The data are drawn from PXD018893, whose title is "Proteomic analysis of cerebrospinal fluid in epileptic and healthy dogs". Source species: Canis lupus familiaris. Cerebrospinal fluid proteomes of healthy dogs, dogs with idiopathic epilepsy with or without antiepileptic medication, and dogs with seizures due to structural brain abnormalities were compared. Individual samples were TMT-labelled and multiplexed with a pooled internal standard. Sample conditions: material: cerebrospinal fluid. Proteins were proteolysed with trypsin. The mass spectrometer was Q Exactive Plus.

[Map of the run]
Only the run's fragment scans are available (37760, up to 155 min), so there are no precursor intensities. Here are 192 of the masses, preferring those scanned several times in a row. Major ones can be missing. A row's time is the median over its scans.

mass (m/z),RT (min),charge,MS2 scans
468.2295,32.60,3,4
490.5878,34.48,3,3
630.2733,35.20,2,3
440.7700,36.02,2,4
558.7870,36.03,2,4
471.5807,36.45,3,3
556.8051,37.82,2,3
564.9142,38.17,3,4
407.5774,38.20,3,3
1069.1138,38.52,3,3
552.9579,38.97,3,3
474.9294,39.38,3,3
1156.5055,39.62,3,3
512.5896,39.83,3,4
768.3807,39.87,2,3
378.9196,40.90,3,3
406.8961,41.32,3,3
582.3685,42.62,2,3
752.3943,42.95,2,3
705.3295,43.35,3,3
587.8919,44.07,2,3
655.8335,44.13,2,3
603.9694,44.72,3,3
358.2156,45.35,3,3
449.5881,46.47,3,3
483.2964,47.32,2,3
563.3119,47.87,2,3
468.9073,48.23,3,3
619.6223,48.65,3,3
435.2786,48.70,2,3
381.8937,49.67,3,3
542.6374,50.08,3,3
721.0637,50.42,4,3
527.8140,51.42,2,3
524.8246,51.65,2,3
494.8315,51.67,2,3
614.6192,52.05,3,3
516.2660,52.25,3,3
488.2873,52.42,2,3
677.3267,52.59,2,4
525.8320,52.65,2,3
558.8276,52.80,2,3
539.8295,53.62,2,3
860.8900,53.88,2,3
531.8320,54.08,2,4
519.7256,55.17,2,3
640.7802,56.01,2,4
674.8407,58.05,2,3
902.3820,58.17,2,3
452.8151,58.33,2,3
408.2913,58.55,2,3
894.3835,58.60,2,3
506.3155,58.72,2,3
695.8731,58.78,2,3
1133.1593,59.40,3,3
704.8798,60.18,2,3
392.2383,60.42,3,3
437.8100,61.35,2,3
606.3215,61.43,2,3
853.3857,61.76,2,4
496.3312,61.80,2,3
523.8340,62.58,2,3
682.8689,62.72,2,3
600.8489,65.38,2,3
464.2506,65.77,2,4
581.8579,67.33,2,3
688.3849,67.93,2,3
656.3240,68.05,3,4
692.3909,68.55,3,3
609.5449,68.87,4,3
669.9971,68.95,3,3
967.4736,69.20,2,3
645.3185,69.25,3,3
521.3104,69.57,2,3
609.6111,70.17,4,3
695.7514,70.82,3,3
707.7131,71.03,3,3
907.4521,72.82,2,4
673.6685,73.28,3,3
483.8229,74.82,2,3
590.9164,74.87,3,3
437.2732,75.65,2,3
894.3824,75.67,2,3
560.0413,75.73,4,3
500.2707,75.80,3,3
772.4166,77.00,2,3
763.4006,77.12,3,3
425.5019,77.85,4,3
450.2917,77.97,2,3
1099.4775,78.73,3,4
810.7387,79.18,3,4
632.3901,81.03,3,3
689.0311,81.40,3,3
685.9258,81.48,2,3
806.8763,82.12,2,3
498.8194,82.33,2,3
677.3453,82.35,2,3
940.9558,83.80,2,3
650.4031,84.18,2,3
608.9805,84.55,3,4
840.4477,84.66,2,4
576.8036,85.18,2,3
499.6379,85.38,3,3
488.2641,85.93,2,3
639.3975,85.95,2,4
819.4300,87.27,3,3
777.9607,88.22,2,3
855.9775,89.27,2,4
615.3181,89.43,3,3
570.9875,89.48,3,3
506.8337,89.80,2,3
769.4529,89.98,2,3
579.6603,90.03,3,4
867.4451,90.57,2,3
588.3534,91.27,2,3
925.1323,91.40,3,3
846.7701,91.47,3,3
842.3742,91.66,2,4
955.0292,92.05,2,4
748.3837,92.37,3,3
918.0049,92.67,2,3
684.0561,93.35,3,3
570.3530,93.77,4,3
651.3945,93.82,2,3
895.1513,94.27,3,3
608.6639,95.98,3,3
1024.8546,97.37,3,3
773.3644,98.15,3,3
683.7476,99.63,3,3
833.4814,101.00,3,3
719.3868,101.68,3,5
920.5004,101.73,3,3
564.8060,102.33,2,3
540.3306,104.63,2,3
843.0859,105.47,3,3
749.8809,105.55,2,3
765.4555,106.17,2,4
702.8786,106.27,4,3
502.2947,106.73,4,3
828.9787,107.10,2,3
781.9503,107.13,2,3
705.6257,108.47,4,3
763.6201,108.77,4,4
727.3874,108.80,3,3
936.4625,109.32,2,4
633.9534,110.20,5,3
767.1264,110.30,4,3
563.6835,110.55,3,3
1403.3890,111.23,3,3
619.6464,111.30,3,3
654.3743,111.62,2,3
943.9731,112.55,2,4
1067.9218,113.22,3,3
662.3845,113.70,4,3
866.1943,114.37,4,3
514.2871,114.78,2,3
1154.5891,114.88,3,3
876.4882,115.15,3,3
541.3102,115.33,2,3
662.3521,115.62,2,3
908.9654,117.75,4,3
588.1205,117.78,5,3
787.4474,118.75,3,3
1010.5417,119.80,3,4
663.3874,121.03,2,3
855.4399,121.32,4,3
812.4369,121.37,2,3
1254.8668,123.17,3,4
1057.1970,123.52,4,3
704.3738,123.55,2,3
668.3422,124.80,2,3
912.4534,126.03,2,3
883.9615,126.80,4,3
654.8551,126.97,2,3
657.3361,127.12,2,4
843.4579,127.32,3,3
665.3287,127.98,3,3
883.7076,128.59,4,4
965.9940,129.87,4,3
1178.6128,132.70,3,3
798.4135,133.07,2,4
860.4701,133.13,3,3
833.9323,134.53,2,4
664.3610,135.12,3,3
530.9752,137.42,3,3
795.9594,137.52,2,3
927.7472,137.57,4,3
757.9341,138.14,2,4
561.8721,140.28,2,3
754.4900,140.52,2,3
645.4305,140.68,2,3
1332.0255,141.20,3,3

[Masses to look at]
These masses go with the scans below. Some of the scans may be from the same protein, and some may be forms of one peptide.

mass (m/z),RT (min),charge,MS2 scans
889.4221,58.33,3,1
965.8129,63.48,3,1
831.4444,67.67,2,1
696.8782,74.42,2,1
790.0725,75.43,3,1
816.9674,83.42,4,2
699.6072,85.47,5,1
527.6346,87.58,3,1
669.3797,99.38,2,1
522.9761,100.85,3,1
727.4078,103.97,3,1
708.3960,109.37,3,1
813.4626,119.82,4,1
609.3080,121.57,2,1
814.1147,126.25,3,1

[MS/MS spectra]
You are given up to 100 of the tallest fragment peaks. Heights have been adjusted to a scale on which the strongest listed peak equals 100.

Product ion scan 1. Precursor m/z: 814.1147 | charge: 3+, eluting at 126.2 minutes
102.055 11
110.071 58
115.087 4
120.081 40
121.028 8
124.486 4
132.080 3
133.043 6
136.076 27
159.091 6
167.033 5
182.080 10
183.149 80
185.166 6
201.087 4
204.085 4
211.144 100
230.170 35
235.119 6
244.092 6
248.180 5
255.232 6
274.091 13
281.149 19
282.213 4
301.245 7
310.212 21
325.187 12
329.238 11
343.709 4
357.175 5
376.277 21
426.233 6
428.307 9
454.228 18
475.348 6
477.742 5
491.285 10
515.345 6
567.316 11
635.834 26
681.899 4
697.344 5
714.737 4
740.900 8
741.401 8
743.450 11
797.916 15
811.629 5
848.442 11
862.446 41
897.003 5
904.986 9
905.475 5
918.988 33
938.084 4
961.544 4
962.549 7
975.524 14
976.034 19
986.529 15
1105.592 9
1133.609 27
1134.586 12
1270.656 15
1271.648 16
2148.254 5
Fragment matches: 182.080 y(1) | 281.149 y(2) | 491.285 y(4) | 329.238 b(1) | 428.307 b(2) | 515.345 b(3) | 743.450 b(5) | 986.529 b(7) | 1133.609 b(8) | 1270.656 b(9) | 635.834 b(9) 2+ | 740.900 b(11) 2+ | 797.916 b(12) 2+ | 862.446 b(13) 2+ | 918.988 b(14) 2+ | 975.524 b(15) 2+ | 301.245 a(1) | 183.149 internal PL-CO | 211.144 internal PL | 235.119 internal HP | 244.092 internal EN | 310.212 internal PLV | 325.187 internal PLN | 357.175 internal LNE | 454.228 internal PLNE | 567.316 internal PLNEL | 102.055 immonium E | 110.071 immonium H | 120.081 immonium F | 136.076 immonium Y | 230.170 whole tag | 741.401 b(11) 2+ isotope | 976.034 b(15) 2+ isotope
Proposed peptide: (tmt)-VVSLDENFHPLNELIPLVY - very strong
Protein: Alpha-2-macroglobulin (A2M, A0A8C0PDB0)

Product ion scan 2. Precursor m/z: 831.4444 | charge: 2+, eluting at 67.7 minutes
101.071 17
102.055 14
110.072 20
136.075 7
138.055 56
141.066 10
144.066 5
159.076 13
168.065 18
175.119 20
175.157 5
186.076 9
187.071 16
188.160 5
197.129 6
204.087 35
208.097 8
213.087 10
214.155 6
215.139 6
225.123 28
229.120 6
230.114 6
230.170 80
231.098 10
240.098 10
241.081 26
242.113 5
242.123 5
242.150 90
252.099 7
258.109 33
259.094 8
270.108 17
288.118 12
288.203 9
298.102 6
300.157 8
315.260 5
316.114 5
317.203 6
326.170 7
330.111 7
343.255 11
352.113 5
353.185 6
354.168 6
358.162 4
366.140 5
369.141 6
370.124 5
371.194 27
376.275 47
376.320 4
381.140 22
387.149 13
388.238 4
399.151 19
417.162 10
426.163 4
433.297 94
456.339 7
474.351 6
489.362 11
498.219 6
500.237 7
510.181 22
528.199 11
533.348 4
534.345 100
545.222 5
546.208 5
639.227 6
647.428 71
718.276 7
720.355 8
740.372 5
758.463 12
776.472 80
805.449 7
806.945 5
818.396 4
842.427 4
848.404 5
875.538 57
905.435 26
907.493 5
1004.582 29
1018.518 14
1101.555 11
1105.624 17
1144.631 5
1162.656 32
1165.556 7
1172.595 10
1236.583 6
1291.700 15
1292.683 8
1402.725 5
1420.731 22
Fragment matches: 376.275 y(1) | 433.297 y(2) | 534.345 y(3) | 647.428 y(4) | 776.472 y(5) | 875.538 y(6) | 1004.582 y(7) | 1105.624 y(8) | 1162.656 y(9) | 1291.700 y(10) | 1420.731 y(11) | 242.150 b(2) | 371.194 b(3) | 500.237 b(4) | 758.463 y(5)-H2O | 1144.631 y(9)-H2O | 1402.725 y(11)-H2O | 225.123 b(2)-NH3 | 353.185 b(3)-H2O | 354.168 b(3)-NH3 | 214.155 a(2) | 141.066 internal GT-H2O | 159.076 internal GT | 187.071 internal EG | 197.129 internal LT-H2O | 213.087 internal TE-H2O | 215.139 internal LT | 229.120 internal EV | 230.114 internal QE-CO | 231.098 internal TE | 240.098 internal QE-H2O | 241.081 internal EE-H2O | 258.109 internal QE | 259.094 internal EE | 270.108 internal EGT-H2O | 288.118 internal EGT | 298.102 internal EEG-H2O | 316.114 internal EEG | 358.162 internal EVE | 369.141 internal QEE-H2O | 387.149 internal QEE | 417.162 internal EEGT | 101.071 immonium Q | 102.055 immonium E | 230.170 whole tag
Proposed peptide: IQEEGTEVELTGK(tmt) - very strong
Protein: Alpha-2-macroglobulin (A2M, A0A8C0PDB0)

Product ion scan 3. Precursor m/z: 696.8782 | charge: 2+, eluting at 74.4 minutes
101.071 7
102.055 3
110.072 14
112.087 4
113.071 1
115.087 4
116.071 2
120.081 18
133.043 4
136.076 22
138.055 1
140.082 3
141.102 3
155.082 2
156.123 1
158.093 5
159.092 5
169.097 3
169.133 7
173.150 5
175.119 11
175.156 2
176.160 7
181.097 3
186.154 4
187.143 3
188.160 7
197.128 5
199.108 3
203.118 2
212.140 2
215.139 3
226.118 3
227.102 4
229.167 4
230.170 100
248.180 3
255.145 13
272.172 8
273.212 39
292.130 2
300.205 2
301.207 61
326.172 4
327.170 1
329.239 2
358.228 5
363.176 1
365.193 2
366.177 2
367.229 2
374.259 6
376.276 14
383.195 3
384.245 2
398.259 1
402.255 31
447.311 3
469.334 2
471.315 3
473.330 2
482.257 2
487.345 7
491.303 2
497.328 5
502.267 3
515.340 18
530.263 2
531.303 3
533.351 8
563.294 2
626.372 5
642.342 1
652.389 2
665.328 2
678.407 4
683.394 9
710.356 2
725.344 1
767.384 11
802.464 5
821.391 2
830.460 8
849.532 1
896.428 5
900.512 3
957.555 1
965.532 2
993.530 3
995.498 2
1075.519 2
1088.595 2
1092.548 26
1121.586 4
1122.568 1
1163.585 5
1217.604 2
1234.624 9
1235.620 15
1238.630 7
Fragment matches: 175.119 y(1) | 272.172 y(2) | 563.294 y(4) | 710.356 y(5) | 767.384 y(6) | 896.428 y(7) | 995.498 y(8) | 1092.548 y(9) | 301.207 b(1) | 398.259 b(2) | 497.328 b(3) | 626.372 b(4) | 683.394 b(5) | 830.460 b(6) | 993.530 b(7) | 1121.586 b(8) | 158.093 y(1)-NH3 | 255.145 y(2)-NH3 | 1075.519 y(9)-NH3 | 273.212 a(1) | 469.334 a(3) | 802.464 a(6) | 965.532 a(7) | 326.172 internal PVE | 383.195 internal PVEG | 530.263 internal PVEGF | 101.071 immonium Q | 102.055 immonium E | 112.087 immonium R-NH3 | 120.081 immonium F | 136.076 immonium Y | 230.170 whole tag
Proposed peptide: (tmt)-APVEGFYQPR - very strong
Protein: a variant or close relative of Alpha-2-macroglobulin (A2M, A0A8C0PDB0)

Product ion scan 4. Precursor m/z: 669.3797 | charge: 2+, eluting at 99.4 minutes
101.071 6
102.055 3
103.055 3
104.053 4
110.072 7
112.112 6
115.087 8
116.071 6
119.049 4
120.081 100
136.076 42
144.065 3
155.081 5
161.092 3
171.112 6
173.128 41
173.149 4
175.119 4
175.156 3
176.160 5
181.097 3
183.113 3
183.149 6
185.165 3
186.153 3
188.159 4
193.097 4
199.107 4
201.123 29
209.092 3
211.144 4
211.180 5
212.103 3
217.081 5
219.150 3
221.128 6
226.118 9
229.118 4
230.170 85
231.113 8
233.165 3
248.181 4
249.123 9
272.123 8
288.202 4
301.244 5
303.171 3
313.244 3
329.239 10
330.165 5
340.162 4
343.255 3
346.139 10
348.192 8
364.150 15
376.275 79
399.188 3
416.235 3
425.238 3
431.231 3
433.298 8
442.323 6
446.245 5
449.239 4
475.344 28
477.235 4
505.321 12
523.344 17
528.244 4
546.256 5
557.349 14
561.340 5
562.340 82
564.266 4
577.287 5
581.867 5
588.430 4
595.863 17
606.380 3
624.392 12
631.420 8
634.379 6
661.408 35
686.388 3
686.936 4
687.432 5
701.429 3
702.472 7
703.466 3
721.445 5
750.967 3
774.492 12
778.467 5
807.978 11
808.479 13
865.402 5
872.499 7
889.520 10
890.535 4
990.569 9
Fragment matches: 376.275 y(1) | 505.321 y(2) | 562.340 y(3) | 661.408 y(4) | 774.492 y(5) | 889.520 y(6) | 990.569 y(7) | 201.123 b(2) | 348.192 b(3) | 449.239 b(4) | 564.266 b(5) | 872.499 y(6)-NH3 | 183.113 b(2)-H2O | 431.231 b(4)-H2O | 546.256 b(5)-H2O | 173.128 a(2) | 217.081 internal TD | 221.128 internal FT-CO | 229.118 internal DL | 231.113 internal FT-H2O | 249.123 internal FT | 330.165 internal TDL | 346.139 internal FTD-H2O | 364.150 internal FTD | 477.235 internal LFTD | 102.055 immonium E | 120.081 immonium F | 230.170 whole tag
Proposed peptide: SLFTDLVGEK(tmt) - very strong
Protein: Alpha-2-macroglobulin (A2M, A0A8C0PDB0)

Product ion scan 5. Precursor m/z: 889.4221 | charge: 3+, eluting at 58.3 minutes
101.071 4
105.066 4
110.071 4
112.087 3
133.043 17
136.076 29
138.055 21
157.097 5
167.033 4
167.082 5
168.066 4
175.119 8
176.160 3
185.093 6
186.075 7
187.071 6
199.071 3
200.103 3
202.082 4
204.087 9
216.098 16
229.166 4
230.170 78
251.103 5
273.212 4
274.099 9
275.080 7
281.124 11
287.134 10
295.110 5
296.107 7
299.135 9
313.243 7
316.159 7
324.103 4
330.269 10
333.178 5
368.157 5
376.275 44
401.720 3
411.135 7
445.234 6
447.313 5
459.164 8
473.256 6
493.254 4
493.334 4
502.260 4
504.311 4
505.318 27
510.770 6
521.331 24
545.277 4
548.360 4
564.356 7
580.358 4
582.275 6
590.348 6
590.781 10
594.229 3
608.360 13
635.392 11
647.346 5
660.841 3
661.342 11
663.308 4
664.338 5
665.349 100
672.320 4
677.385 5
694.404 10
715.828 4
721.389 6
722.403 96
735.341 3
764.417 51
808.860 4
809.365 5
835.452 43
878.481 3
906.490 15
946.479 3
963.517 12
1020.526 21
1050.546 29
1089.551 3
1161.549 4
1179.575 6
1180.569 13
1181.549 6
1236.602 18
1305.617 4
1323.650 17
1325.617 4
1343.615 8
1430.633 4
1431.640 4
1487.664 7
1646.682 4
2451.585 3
Fragment matches: 376.275 y(1) | 505.318 y(2) | 665.349 y(3) | 333.178 y(3) 2+ | 764.417 y(4) | 835.452 y(5) | 963.517 y(6) | 1050.546 y(7) | 1179.575 y(8) | 1236.602 y(9) | 1323.650 y(10) | 521.331 b(2) | 608.360 b(3) | 722.403 b(4) | 906.490 b(6) | 1020.526 b(7) | 510.770 b(7) 2+ | 1180.569 b(8) | 590.781 b(8) 2+ | 1343.615 b(9) | 672.320 b(9) 2+ | 1430.633 b(10) | 715.828 b(10) 2+ | 1487.664 b(11) | 808.860 b(12) 2+ | 647.346 y(3)-H2O | 946.479 y(6)-NH3 | 473.256 y(6)-H2O 2+ | 1305.617 y(10)-H2O | 504.311 b(2)-NH3 | 590.348 b(3)-H2O | 401.720 b(5)-NH3 2+ | 445.234 b(6)-NH3 2+ | 502.260 b(7)-NH3 2+ | 582.275 b(8)-NH3 2+ | 1325.617 b(9)-H2O | 663.308 b(9)-H2O 2+ | 735.341 b(11)-H2O 2+ | 330.269 a(1) | 493.334 a(2) | 580.358 a(3) | 694.404 a(4) | 157.097 internal PS-CO | 167.082 internal PS-H2O | 185.093 internal PS | 187.071 internal GE | 200.103 internal QA | 202.082 internal SN | 216.098 internal SQ | 251.103 internal YS | 275.080 internal NC(cam) | 281.124 internal SNP-H2O | 287.134 internal SQA | 296.107 internal C(cam)Y-CO | 299.135 internal SNP | 324.103 internal C(cam)Y | 411.135 internal C(cam)YS | 459.164 internal PSNC(cam) | 101.071 immonium Q | 133.043 immonium C(cam) | 136.076 immonium Y | 230.170 whole tag | 809.365 b(12) 2+ isotope | 1431.640 b(10) isotope
Proposed peptide: K(tmt)YSNPSNC(cam)YSGESQAVC(cam)EK(tmt) - very strong
Protein: Alpha-2-macroglobulin (A2M, A0A8C0PDB0)

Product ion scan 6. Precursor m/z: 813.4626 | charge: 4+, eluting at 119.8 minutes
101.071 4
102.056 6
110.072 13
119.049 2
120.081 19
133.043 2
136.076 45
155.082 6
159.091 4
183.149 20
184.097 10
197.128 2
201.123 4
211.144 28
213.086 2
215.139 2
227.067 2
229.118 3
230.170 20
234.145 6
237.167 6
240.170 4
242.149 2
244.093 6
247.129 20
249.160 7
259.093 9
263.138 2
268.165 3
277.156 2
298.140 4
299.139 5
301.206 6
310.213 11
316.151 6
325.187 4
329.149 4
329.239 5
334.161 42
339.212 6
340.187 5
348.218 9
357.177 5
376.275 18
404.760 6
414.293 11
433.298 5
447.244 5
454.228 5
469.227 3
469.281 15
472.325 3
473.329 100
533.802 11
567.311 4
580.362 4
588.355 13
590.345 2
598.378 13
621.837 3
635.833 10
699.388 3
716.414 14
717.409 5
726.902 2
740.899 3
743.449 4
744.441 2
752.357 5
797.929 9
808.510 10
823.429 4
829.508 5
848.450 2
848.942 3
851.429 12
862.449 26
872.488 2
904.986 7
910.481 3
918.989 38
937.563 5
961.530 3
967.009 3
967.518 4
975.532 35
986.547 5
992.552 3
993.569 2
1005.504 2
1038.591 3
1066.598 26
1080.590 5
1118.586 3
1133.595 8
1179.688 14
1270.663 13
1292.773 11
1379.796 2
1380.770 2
Compared with scan 1, this peptide measures about 810.50 Da heavier. The peaks in common include scan 1's b(8), b(9), b(9) 2+, b(11) 2+, b(12) 2+, b(13) 2+, b(14) 2+ and b(15) 2+.
Fragment matches: 376.275 y(1) | 473.329 y(2) | 237.167 y(2) 2+ | 588.355 y(3) | 716.414 y(4) | 829.508 y(5) | 992.552 y(6) | 329.239 b(1) | 743.449 b(5) | 872.488 b(6) | 986.547 b(7) | 1133.595 b(8) | 1270.663 b(9) | 635.833 b(9) 2+ | 740.899 b(11) 2+ | 797.929 b(12) 2+ | 862.449 b(13) 2+ | 918.989 b(14) 2+ | 975.532 b(15) 2+ | 1080.590 b(17) 2+ | 699.388 y(4)-NH3 | 910.481 b(14)-NH3 2+ | 967.009 b(15)-NH3 2+ | 1380.770 b(22)-H2O 2+ | 183.149 internal PL-CO | 201.123 internal SL | 211.144 internal PL | 213.086 internal DP | 229.118 internal LD | 242.149 internal IQ | 244.093 internal EN | 249.160 internal YI-CO | 263.138 internal VY | 277.156 internal YI | 298.140 internal SLD-H2O | 310.213 internal PLV | 316.151 internal SLD | 325.187 internal PLN | 357.177 internal LNE | 454.228 internal PLNE | 567.311 internal PLNEL | 101.071 immonium Q | 102.056 immonium E | 110.072 immonium H | 120.081 immonium F | 136.076 immonium Y | 230.170 whole tag | 967.518 b(15)-NH3 2+ isotope
Proposed peptide: (tmt)-VVSLDENFHPLNELIPLVYIQDPK(tmt) - very strong
Protein: Alpha-2-macroglobulin (A2M, A0A8C0PDB0)

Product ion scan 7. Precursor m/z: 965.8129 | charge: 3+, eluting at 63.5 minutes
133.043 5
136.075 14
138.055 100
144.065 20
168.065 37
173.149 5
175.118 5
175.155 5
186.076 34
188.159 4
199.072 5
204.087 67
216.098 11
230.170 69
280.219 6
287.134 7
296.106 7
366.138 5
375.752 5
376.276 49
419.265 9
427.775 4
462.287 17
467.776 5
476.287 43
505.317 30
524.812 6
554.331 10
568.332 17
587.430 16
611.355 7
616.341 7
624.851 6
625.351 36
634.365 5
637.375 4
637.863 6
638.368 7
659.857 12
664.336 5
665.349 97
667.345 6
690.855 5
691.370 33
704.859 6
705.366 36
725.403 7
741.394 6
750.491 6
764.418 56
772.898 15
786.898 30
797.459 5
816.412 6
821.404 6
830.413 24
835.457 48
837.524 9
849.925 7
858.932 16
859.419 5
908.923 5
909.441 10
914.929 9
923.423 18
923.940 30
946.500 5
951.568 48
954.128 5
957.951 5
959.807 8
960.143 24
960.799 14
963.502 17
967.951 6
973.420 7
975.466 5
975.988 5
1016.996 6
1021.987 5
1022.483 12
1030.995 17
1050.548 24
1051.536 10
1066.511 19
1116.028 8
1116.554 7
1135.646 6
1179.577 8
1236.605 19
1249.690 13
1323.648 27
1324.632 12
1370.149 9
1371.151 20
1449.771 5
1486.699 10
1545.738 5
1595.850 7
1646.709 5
Against scan 5, the neutral mass is about 229.17 Da heavier. Shared peaks include that scan's y(3), y(4), y(5), y(6), y(7), y(8), y(9) and y(10). Shifted by that mass: that scan's b(2) to 750.491, b(3) to 837.524, b(4) to 951.568, b(6) to 1135.646, b(7) to 1249.690.
Fragment matches: 376.276 y(1) | 505.317 y(2) | 665.349 y(3) | 764.418 y(4) | 835.457 y(5) | 963.502 y(6) | 1050.548 y(7) | 1179.577 y(8) | 1236.605 y(9) | 1323.648 y(10) | 1486.699 y(11) | 1646.709 y(12) | 587.430 b(1) | 750.491 b(2) | 375.752 b(2) 2+ | 837.524 b(3) | 419.265 b(3) 2+ | 951.568 b(4) | 476.287 b(4) 2+ | 524.812 b(5) 2+ | 1135.646 b(6) | 568.332 b(6) 2+ | 1249.690 b(7) | 625.351 b(7) 2+ | 705.366 b(8) 2+ | 786.898 b(9) 2+ | 830.413 b(10) 2+ | 858.932 b(11) 2+ | 1030.995 b(14) 2+ | 1066.511 b(15) 2+ | 1116.028 b(16) 2+ | 946.500 y(6)-NH3 | 467.776 b(4)-NH3 2+ | 616.341 b(7)-H2O 2+ | 821.404 b(10)-H2O 2+ | 849.925 b(11)-H2O 2+ | 914.929 b(12)-NH3 2+ | 957.951 b(13)-H2O 2+ | 1021.987 b(14)-H2O 2+ | 1022.483 b(14)-NH3 2+ | 959.807 p-H2O 3+ | 960.143 p-NH3 3+ | 216.098 internal SQ | 287.134 internal SQA | 133.043 immonium C(cam) | 136.075 immonium Y | 230.170 whole tag
Proposed peptide: (tmt)-K(tmt)YSNPSNC(cam)YSGESQAVC(cam)EK(tmt) - very strong
Protein: Alpha-2-macroglobulin (A2M, A0A8C0PDB0)

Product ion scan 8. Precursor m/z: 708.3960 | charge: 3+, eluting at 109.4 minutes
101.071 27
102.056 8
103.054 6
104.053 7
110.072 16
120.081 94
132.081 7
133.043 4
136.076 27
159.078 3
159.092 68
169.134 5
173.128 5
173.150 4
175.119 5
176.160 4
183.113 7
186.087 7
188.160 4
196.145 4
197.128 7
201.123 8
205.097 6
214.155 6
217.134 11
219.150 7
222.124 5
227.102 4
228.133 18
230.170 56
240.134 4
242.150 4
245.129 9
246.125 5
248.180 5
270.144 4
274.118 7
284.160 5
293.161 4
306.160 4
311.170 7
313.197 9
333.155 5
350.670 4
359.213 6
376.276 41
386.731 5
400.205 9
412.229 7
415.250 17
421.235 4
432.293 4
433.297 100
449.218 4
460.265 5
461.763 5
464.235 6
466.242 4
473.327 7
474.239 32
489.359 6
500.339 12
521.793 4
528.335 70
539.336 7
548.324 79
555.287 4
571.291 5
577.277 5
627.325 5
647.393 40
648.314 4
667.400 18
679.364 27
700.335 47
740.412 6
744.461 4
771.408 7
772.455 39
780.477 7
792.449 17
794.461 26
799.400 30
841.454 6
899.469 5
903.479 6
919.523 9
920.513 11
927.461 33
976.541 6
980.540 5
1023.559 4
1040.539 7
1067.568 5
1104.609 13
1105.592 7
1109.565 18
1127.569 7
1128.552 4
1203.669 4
Fragment matches: 376.276 y(1) | 433.297 y(2) | 548.324 y(3) | 679.364 y(4) | 792.449 y(5) | 920.513 y(6) | 415.250 b(2) | 528.335 b(3) | 772.455 b(5) | 919.523 b(6) | 976.541 b(7) | 1104.609 b(8) | 1203.669 b(9) | 903.479 y(6)-NH3 | 500.339 a(3) | 744.461 a(5) | 333.155 internal FGQ | 449.218 internal PFFG | 577.277 internal PFFGQ | 101.071 immonium Q | 104.053 immonium M | 120.081 immonium F | 230.170 whole tag
Proposed peptide: (tmt)-QGIPFFGQVQLMDGK(tmt) - very strong
Protein: Alpha-2-macroglobulin (A2M, A0A8C0PDB0)

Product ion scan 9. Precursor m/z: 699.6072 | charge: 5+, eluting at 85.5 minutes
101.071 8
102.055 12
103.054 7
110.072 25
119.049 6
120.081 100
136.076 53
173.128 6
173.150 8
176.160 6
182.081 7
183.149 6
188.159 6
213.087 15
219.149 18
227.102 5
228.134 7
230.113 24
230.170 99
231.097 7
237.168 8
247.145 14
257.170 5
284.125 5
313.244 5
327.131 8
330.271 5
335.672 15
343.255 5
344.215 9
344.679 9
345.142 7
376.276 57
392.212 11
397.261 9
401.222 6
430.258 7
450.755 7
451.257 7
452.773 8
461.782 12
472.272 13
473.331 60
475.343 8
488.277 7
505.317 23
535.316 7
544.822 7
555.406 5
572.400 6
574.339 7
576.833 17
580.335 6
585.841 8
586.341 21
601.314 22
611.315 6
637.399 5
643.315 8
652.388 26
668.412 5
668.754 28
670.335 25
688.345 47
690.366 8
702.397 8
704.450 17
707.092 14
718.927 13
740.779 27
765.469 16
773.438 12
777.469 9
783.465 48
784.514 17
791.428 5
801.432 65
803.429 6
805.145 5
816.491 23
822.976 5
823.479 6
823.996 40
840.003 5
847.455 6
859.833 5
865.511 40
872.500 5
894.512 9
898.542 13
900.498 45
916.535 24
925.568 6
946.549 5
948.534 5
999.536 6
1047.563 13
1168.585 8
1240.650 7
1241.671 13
Fragment matches: 376.276 y(1) | 475.343 y(2) | 704.450 y(4) | 916.535 y(6) | 637.399 y(7) 2+ | 718.927 y(8) 2+ | 823.996 y(10) 2+ | 668.754 y(11) 3+ | 707.092 y(12) 3+ | 740.779 y(13) 3+ | 783.465 y(14) 3+ | 816.491 y(15) 3+ | 865.511 y(16) 3+ | 898.542 y(17) 3+ | 344.215 b(1) | 472.272 b(2) | 601.314 b(3) | 688.345 b(4) | 801.432 b(5) | 900.498 b(6) | 1047.563 b(7) | 670.335 b(4)-H2O | 773.438 a(5) | 872.500 a(6) | 213.087 internal PD | 219.149 internal VF-CO | 228.134 internal VQ | 230.113 internal QT | 247.145 internal VF | 327.131 internal QES-H2O | 345.142 internal QES | 574.339 internal TDK(tmt) | 702.397 internal QTDK(tmt) | 101.071 immonium Q | 102.055 immonium E | 120.081 immonium F | 136.076 immonium Y | 230.170 whole tag
Proposed peptide: (tmt)-NQESLVFVQTDK(tmt)PIYK(tmt)PDQTVK(tmt) - very strong
Protein: Alpha-2-macroglobulin (A2M, A0A8C0PDB0)

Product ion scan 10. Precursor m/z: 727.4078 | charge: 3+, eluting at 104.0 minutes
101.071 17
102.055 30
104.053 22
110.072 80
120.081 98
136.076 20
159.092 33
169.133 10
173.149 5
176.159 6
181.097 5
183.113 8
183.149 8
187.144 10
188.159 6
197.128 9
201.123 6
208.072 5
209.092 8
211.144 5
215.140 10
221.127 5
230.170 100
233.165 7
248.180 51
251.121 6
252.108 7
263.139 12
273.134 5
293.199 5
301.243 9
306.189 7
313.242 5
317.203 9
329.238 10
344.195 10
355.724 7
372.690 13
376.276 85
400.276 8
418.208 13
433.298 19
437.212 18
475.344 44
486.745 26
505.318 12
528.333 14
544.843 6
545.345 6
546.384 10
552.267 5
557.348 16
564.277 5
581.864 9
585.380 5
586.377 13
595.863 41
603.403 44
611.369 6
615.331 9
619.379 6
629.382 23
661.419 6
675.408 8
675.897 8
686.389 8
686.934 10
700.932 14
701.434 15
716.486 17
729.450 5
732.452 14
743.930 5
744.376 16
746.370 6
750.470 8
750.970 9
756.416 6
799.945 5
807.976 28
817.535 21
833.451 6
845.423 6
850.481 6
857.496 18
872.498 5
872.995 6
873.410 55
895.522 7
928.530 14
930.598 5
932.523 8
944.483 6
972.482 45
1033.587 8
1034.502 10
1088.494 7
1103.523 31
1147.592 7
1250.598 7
Fragment matches: 376.276 y(1) | 475.344 y(2) | 603.403 y(3) | 716.486 y(4) | 817.535 y(5) | 317.203 b(1) | 615.331 b(4) | 744.376 b(5) | 873.410 b(6) | 972.482 b(7) | 1103.523 b(8) | 1250.598 b(9) | 586.377 y(3)-NH3 | 595.863 y(8)-H2O 2+ | 845.423 a(6) | 944.483 a(7) | 101.071 immonium Q | 102.055 immonium E | 104.053 immonium M | 120.081 immonium F | 230.170 whole tag
Proposed peptide: (tmt)-SPSNEEVMFLTIQVK(tmt) - very strong
Protein: Alpha-2-macroglobulin (A2M, A0A8C0PDB0)

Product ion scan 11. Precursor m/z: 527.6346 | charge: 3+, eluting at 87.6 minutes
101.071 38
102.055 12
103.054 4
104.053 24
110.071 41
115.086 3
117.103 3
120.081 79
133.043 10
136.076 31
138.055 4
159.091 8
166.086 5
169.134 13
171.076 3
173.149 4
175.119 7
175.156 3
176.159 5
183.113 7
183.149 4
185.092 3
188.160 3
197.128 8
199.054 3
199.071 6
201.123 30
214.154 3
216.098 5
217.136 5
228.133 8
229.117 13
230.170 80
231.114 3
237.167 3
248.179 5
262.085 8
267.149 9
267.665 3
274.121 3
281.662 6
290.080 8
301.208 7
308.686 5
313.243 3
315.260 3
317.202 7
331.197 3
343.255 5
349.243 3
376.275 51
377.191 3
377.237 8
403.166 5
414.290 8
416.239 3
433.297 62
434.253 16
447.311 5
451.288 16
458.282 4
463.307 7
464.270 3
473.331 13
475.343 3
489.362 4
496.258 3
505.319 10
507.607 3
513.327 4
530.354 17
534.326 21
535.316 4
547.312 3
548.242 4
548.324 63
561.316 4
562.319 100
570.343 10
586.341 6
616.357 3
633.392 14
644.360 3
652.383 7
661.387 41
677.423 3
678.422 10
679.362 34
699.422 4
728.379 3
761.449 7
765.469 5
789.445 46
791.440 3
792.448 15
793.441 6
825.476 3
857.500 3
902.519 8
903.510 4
Compared with scan 8, this peptide measures about 542.28 Da lighter. Recurring here: scan 8's y(1), y(2), y(3), y(4) and y(5). Shifted by that mass: scan 8's b(6) to 377.237 (b(1) here), b(8) to 562.319 (b(3) here), b(9) to 661.387 (b(4) here).
Fragment matches: 376.275 y(1) | 433.297 y(2) | 548.324 y(3) | 679.362 y(4) | 792.448 y(5) | 377.237 b(1) | 562.319 b(3) | 661.387 b(4) | 789.445 b(5) | 644.360 b(4)-NH3 | 349.243 a(1) | 534.326 a(3) | 633.392 a(4) | 761.449 a(5) | 228.133 internal QV | 101.071 immonium Q | 104.053 immonium M | 120.081 immonium F | 230.170 whole tag
Proposed peptide: (tmt)-FGQVQLMDGK(tmt) - very strong
Protein: Alpha-2-macroglobulin (A2M, A0A8C0PDB0)

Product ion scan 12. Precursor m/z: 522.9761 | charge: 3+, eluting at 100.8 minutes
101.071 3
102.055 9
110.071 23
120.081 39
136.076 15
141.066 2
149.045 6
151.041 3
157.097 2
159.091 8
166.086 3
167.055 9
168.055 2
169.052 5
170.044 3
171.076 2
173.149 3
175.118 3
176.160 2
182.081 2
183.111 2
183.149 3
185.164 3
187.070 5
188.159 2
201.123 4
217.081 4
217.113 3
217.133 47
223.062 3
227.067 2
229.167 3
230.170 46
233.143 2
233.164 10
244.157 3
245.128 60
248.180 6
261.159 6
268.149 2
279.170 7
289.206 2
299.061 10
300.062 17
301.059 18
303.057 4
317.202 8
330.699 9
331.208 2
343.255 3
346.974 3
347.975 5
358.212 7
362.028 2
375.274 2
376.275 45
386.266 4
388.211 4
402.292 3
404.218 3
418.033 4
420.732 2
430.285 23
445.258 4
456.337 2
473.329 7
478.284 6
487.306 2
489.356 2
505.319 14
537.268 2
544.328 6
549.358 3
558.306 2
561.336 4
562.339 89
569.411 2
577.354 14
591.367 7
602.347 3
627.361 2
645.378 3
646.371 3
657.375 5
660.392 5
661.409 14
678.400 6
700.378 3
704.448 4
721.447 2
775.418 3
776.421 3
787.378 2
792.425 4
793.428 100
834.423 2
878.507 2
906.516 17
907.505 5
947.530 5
Against scan 4, the neutral mass is about 229.16 Da heavier. Shared peaks include that scan's y(1), y(2), y(3) and y(4). Shifted by that mass: scan 4's b(2) to 430.285, b(3) to 577.354, b(4) to 678.400, b(5) to 793.428.
Fragment matches: 376.275 y(1) | 505.319 y(2) | 562.339 y(3) | 661.409 y(4) | 331.208 y(4) 2+ | 445.258 y(6) 2+ | 317.202 b(1) | 430.285 b(2) | 577.354 b(3) | 678.400 b(4) | 793.428 b(5) | 906.516 b(6) | 487.306 y(2)-H2O | 244.157 y(2)-H2O 2+ | 544.328 y(3)-H2O | 660.392 b(4)-H2O | 775.418 b(5)-H2O | 289.206 a(1) | 402.292 a(2) | 549.358 a(3) | 157.097 internal VG | 187.070 internal GE | 217.081 internal TD | 233.164 internal LF-CO | 261.159 internal LF | 102.055 immonium E | 120.081 immonium F | 230.170 whole tag
Proposed peptide: (tmt)-SLFTDLVGEK(tmt) - very strong
Protein: Alpha-2-macroglobulin (A2M, A0A8C0PDB0)

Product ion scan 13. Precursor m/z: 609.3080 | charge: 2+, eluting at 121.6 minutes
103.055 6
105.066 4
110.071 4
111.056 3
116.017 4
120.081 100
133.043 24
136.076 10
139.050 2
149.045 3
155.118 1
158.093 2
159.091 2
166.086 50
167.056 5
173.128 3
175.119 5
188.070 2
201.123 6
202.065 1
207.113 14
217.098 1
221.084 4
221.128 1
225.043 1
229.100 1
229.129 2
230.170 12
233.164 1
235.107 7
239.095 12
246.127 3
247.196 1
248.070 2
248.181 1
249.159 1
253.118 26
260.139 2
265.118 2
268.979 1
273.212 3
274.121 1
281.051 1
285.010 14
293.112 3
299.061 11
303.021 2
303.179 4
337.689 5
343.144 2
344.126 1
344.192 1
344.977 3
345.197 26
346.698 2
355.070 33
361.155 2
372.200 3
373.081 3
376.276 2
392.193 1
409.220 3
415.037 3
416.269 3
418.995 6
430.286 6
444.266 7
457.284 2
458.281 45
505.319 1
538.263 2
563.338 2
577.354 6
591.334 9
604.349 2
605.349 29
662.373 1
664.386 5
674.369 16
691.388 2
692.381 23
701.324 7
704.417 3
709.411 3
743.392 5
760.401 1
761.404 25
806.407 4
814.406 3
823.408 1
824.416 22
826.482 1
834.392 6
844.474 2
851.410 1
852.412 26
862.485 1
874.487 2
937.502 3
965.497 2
Fragment matches: 166.086 y(1) | 253.118 y(2) | 345.197 b(1) | 458.281 b(2) | 605.349 b(3) | 692.381 b(4) | 852.412 b(5) | 965.497 b(6) | 235.107 y(2)-H2O | 674.369 b(4)-H2O | 430.286 a(2) | 577.354 a(3) | 664.386 a(4) | 824.416 a(5) | 937.502 a(6) | 173.128 internal IS-CO | 201.123 internal IS | 246.127 internal C(cam)I-CO | 248.070 internal SC(cam) | 274.121 internal C(cam)I | 343.144 internal SC(cam)I-H2O | 361.155 internal SC(cam)I | 120.081 immonium F | 133.043 immonium C(cam) | 230.170 whole tag
Proposed peptide: (tmt)-DLFSC(cam)ISF - very strong
Protein: Alpha-2-macroglobulin (A2M, A0A8C0PDB0)

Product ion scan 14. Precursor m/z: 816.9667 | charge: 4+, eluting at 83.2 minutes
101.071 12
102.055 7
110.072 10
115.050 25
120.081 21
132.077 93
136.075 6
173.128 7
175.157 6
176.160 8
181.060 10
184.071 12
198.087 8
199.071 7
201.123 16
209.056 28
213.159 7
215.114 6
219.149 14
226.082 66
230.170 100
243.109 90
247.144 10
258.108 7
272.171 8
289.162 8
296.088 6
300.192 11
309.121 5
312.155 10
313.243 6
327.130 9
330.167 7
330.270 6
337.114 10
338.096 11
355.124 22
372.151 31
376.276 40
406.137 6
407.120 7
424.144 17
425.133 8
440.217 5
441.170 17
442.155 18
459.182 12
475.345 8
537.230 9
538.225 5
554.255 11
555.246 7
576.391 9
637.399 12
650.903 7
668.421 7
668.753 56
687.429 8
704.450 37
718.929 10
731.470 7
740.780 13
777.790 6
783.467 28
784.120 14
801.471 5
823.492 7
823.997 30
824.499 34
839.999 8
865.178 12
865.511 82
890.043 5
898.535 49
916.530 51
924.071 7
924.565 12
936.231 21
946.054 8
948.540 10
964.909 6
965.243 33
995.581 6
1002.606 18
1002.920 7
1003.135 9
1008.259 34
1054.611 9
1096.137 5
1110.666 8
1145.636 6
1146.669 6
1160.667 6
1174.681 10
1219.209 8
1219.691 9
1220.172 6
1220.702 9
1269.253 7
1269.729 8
Compared with scan 9, this peptide measures about 229.16 Da lighter. Shared peaks include scan 9's y(7) 2+, y(8) 2+, y(10) 2+, y(11) 3+, y(13) 3+, y(14) 3+, y(16) 3+ and y(17) 3+. Shifted by that mass: that scan's b(2) to 243.109, b(3) to 372.151, b(4) to 459.182.
Fragment matches: 376.276 y(1) | 475.345 y(2) | 576.391 y(3) | 704.450 y(4) | 916.530 y(6) | 637.399 y(7) 2+ | 718.929 y(8) 2+ | 823.997 y(10) 2+ | 668.753 y(11) 3+ | 1110.666 y(13) 2+ | 740.780 y(13) 3+ | 1174.681 y(14) 2+ | 783.467 y(14) 3+ | 865.511 y(16) 3+ | 898.535 y(17) 3+ | 936.231 y(18) 3+ | 965.243 y(19) 3+ | 1008.259 y(20) 3+ | 243.109 b(2) | 372.151 b(3) | 459.182 b(4) | 687.429 y(4)-NH3 | 801.471 y(5)-H2O | 226.082 b(2)-NH3 | 355.124 b(3)-NH3 | 441.170 b(4)-H2O | 442.155 b(4)-NH3 | 554.255 b(5)-H2O | 555.246 b(5)-NH3 | 215.114 a(2) | 173.128 internal SL-CO | 201.123 internal SL | 213.159 internal LV | 219.149 internal VF-CO | 247.144 internal VF | 258.108 internal QE | 300.192 internal SLV | 312.155 internal ESL-H2O | 330.167 internal ESL | 731.470 internal K(tmt)PIY | 101.071 immonium Q | 102.055 immonium E | 120.081 immonium F | 136.075 immonium Y | 230.170 whole tag | 824.499 y(10) 2+ isotope
Proposed peptide: NQESLVFVQTDK(tmt)PIYK(tmt)PDQTVK(tmt) - very strong
Protein: Alpha-2-macroglobulin (A2M, A0A8C0PDB0)

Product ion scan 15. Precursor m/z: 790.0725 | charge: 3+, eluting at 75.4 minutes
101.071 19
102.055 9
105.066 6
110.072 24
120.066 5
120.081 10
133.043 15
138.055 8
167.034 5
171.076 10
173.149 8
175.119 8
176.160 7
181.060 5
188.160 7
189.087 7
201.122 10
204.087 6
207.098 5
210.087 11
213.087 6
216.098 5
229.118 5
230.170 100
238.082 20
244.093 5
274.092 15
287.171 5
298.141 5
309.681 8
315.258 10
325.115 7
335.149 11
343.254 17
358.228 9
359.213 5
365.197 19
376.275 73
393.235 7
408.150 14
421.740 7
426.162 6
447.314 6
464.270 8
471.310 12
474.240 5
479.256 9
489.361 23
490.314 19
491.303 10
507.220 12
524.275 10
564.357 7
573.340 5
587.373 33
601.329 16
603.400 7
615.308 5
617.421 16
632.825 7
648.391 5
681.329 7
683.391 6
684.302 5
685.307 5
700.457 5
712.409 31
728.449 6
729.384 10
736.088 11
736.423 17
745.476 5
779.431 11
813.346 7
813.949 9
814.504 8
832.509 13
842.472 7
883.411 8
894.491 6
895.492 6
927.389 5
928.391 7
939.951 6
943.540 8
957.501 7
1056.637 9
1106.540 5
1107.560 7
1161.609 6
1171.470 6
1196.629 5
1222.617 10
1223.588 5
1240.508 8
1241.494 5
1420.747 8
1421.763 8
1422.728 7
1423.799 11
Fragment matches: 376.275 y(1) | 489.361 y(2) | 617.421 y(3) | 745.476 y(4) | 832.509 y(5) | 1196.629 y(8) | 464.270 b(2) | 601.329 b(3) | 729.384 b(4) | 365.197 b(4) 2+ | 842.472 b(5) | 421.740 b(5) 2+ | 957.501 b(6) | 479.256 b(6) 2+ | 615.308 b(9) 2+ | 728.449 y(4)-NH3 | 814.504 y(5)-H2O | 573.340 a(3) | 101.071 immonium Q | 110.072 immonium H | 120.081 immonium F | 133.043 immonium C(cam) | 230.170 whole tag
Proposed peptide: (tmt)-FSHQLN(deam)SQGC(cam)FSQQIK(tmt) - very strong
Protein: Alpha-2-macroglobulin (A2M, A0A8C0PDB0)

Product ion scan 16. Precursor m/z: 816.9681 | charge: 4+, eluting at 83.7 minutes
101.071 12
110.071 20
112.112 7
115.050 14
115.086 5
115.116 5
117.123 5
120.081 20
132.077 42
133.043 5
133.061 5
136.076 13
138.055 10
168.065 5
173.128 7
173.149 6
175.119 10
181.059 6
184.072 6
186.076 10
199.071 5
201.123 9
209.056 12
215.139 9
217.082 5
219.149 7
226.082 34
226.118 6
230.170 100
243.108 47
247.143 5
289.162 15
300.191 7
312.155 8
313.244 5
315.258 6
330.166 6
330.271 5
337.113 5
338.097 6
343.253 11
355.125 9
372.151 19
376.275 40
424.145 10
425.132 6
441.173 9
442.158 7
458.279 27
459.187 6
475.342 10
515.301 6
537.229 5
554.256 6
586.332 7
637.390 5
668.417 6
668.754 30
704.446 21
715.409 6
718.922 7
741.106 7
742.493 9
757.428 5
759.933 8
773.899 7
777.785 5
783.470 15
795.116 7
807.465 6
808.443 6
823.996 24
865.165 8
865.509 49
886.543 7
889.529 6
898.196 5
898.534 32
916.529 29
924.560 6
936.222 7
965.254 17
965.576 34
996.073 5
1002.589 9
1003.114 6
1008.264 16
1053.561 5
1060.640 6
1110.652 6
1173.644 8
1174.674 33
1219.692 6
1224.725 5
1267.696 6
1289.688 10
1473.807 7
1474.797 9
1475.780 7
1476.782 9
Same precursor as scan 14. Recurring here: that scan's y(13) 2+, y(14) 2+, y(14) 3+, y(16) 3+, y(17) 3+, y(18) 3+, y(19) 3+ and y(20) 3+.
Fragment matches: 376.275 y(1) | 475.342 y(2) | 704.446 y(4) | 916.529 y(6) | 637.390 y(7) 2+ | 718.922 y(8) 2+ | 823.996 y(10) 2+ | 668.754 y(11) 3+ | 1110.652 y(13) 2+ | 1174.674 y(14) 2+ | 783.470 y(14) 3+ | 865.509 y(16) 3+ | 898.534 y(17) 3+ | 936.222 y(18) 3+ | 965.254 y(19) 3+ | 1008.264 y(20) 3+ | 243.108 b(2) | 372.151 b(3) | 459.187 b(4) | 226.082 b(2)-NH3 | 355.125 b(3)-NH3 | 441.173 b(4)-H2O | 442.158 b(4)-NH3 | 554.256 b(5)-H2O | 173.128 internal SL-CO | 199.071 internal ES-H2O | 201.123 internal SL | 217.082 internal ES | 219.149 internal VF-CO | 247.143 internal VF | 300.191 internal SLV | 312.155 internal ESL-H2O | 330.166 internal ESL | 101.071 immonium Q | 120.081 immonium F | 136.076 immonium Y | 230.170 whole tag
Proposed peptide: NQESLVFVQTDK(tmt)PIYK(tmt)PDQTVK(tmt) - very strong
Protein: Alpha-2-macroglobulin (A2M, A0A8C0PDB0)

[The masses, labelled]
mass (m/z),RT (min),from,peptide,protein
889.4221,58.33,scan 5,K(tmt)YSNPSNC(cam)YSGESQAVC(cam)EK(tmt),A2M
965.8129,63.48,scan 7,(tmt)-K(tmt)YSNPSNC(cam)YSGESQAVC(cam)EK(tmt),A2M
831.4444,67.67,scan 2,IQEEGTEVELTGK(tmt),A2M
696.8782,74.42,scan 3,(tmt)-APVEGFYQPR,a variant or close relative of A2M
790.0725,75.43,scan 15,(tmt)-FSHQLN(deam)SQGC(cam)FSQQIK(tmt),A2M
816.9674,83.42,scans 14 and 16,NQESLVFVQTDK(tmt)PIYK(tmt)PDQTVK(tmt),A2M
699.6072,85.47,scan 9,(tmt)-NQESLVFVQTDK(tmt)PIYK(tmt)PDQTVK(tmt),A2M
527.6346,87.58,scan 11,(tmt)-FGQVQLMDGK(tmt),A2M
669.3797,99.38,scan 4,SLFTDLVGEK(tmt),A2M
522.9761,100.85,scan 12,(tmt)-SLFTDLVGEK(tmt),A2M
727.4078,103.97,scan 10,(tmt)-SPSNEEVMFLTIQVK(tmt),A2M
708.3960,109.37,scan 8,(tmt)-QGIPFFGQVQLMDGK(tmt),A2M
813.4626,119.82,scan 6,(tmt)-VVSLDENFHPLNELIPLVYIQDPK(tmt),A2M
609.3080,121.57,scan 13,(tmt)-DLFSC(cam)ISF,A2M
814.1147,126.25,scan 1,(tmt)-VVSLDENFHPLNELIPLVY,A2M

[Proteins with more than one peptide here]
- Scans 1, 2, 3, 4, 5, 6, 7, 8, 9, 10, 11, 12, 13, 14, 15 and 16: 12 peptides of Alpha-2-macroglobulin (A2M, A0A8C0PDB0) or of its close relatives.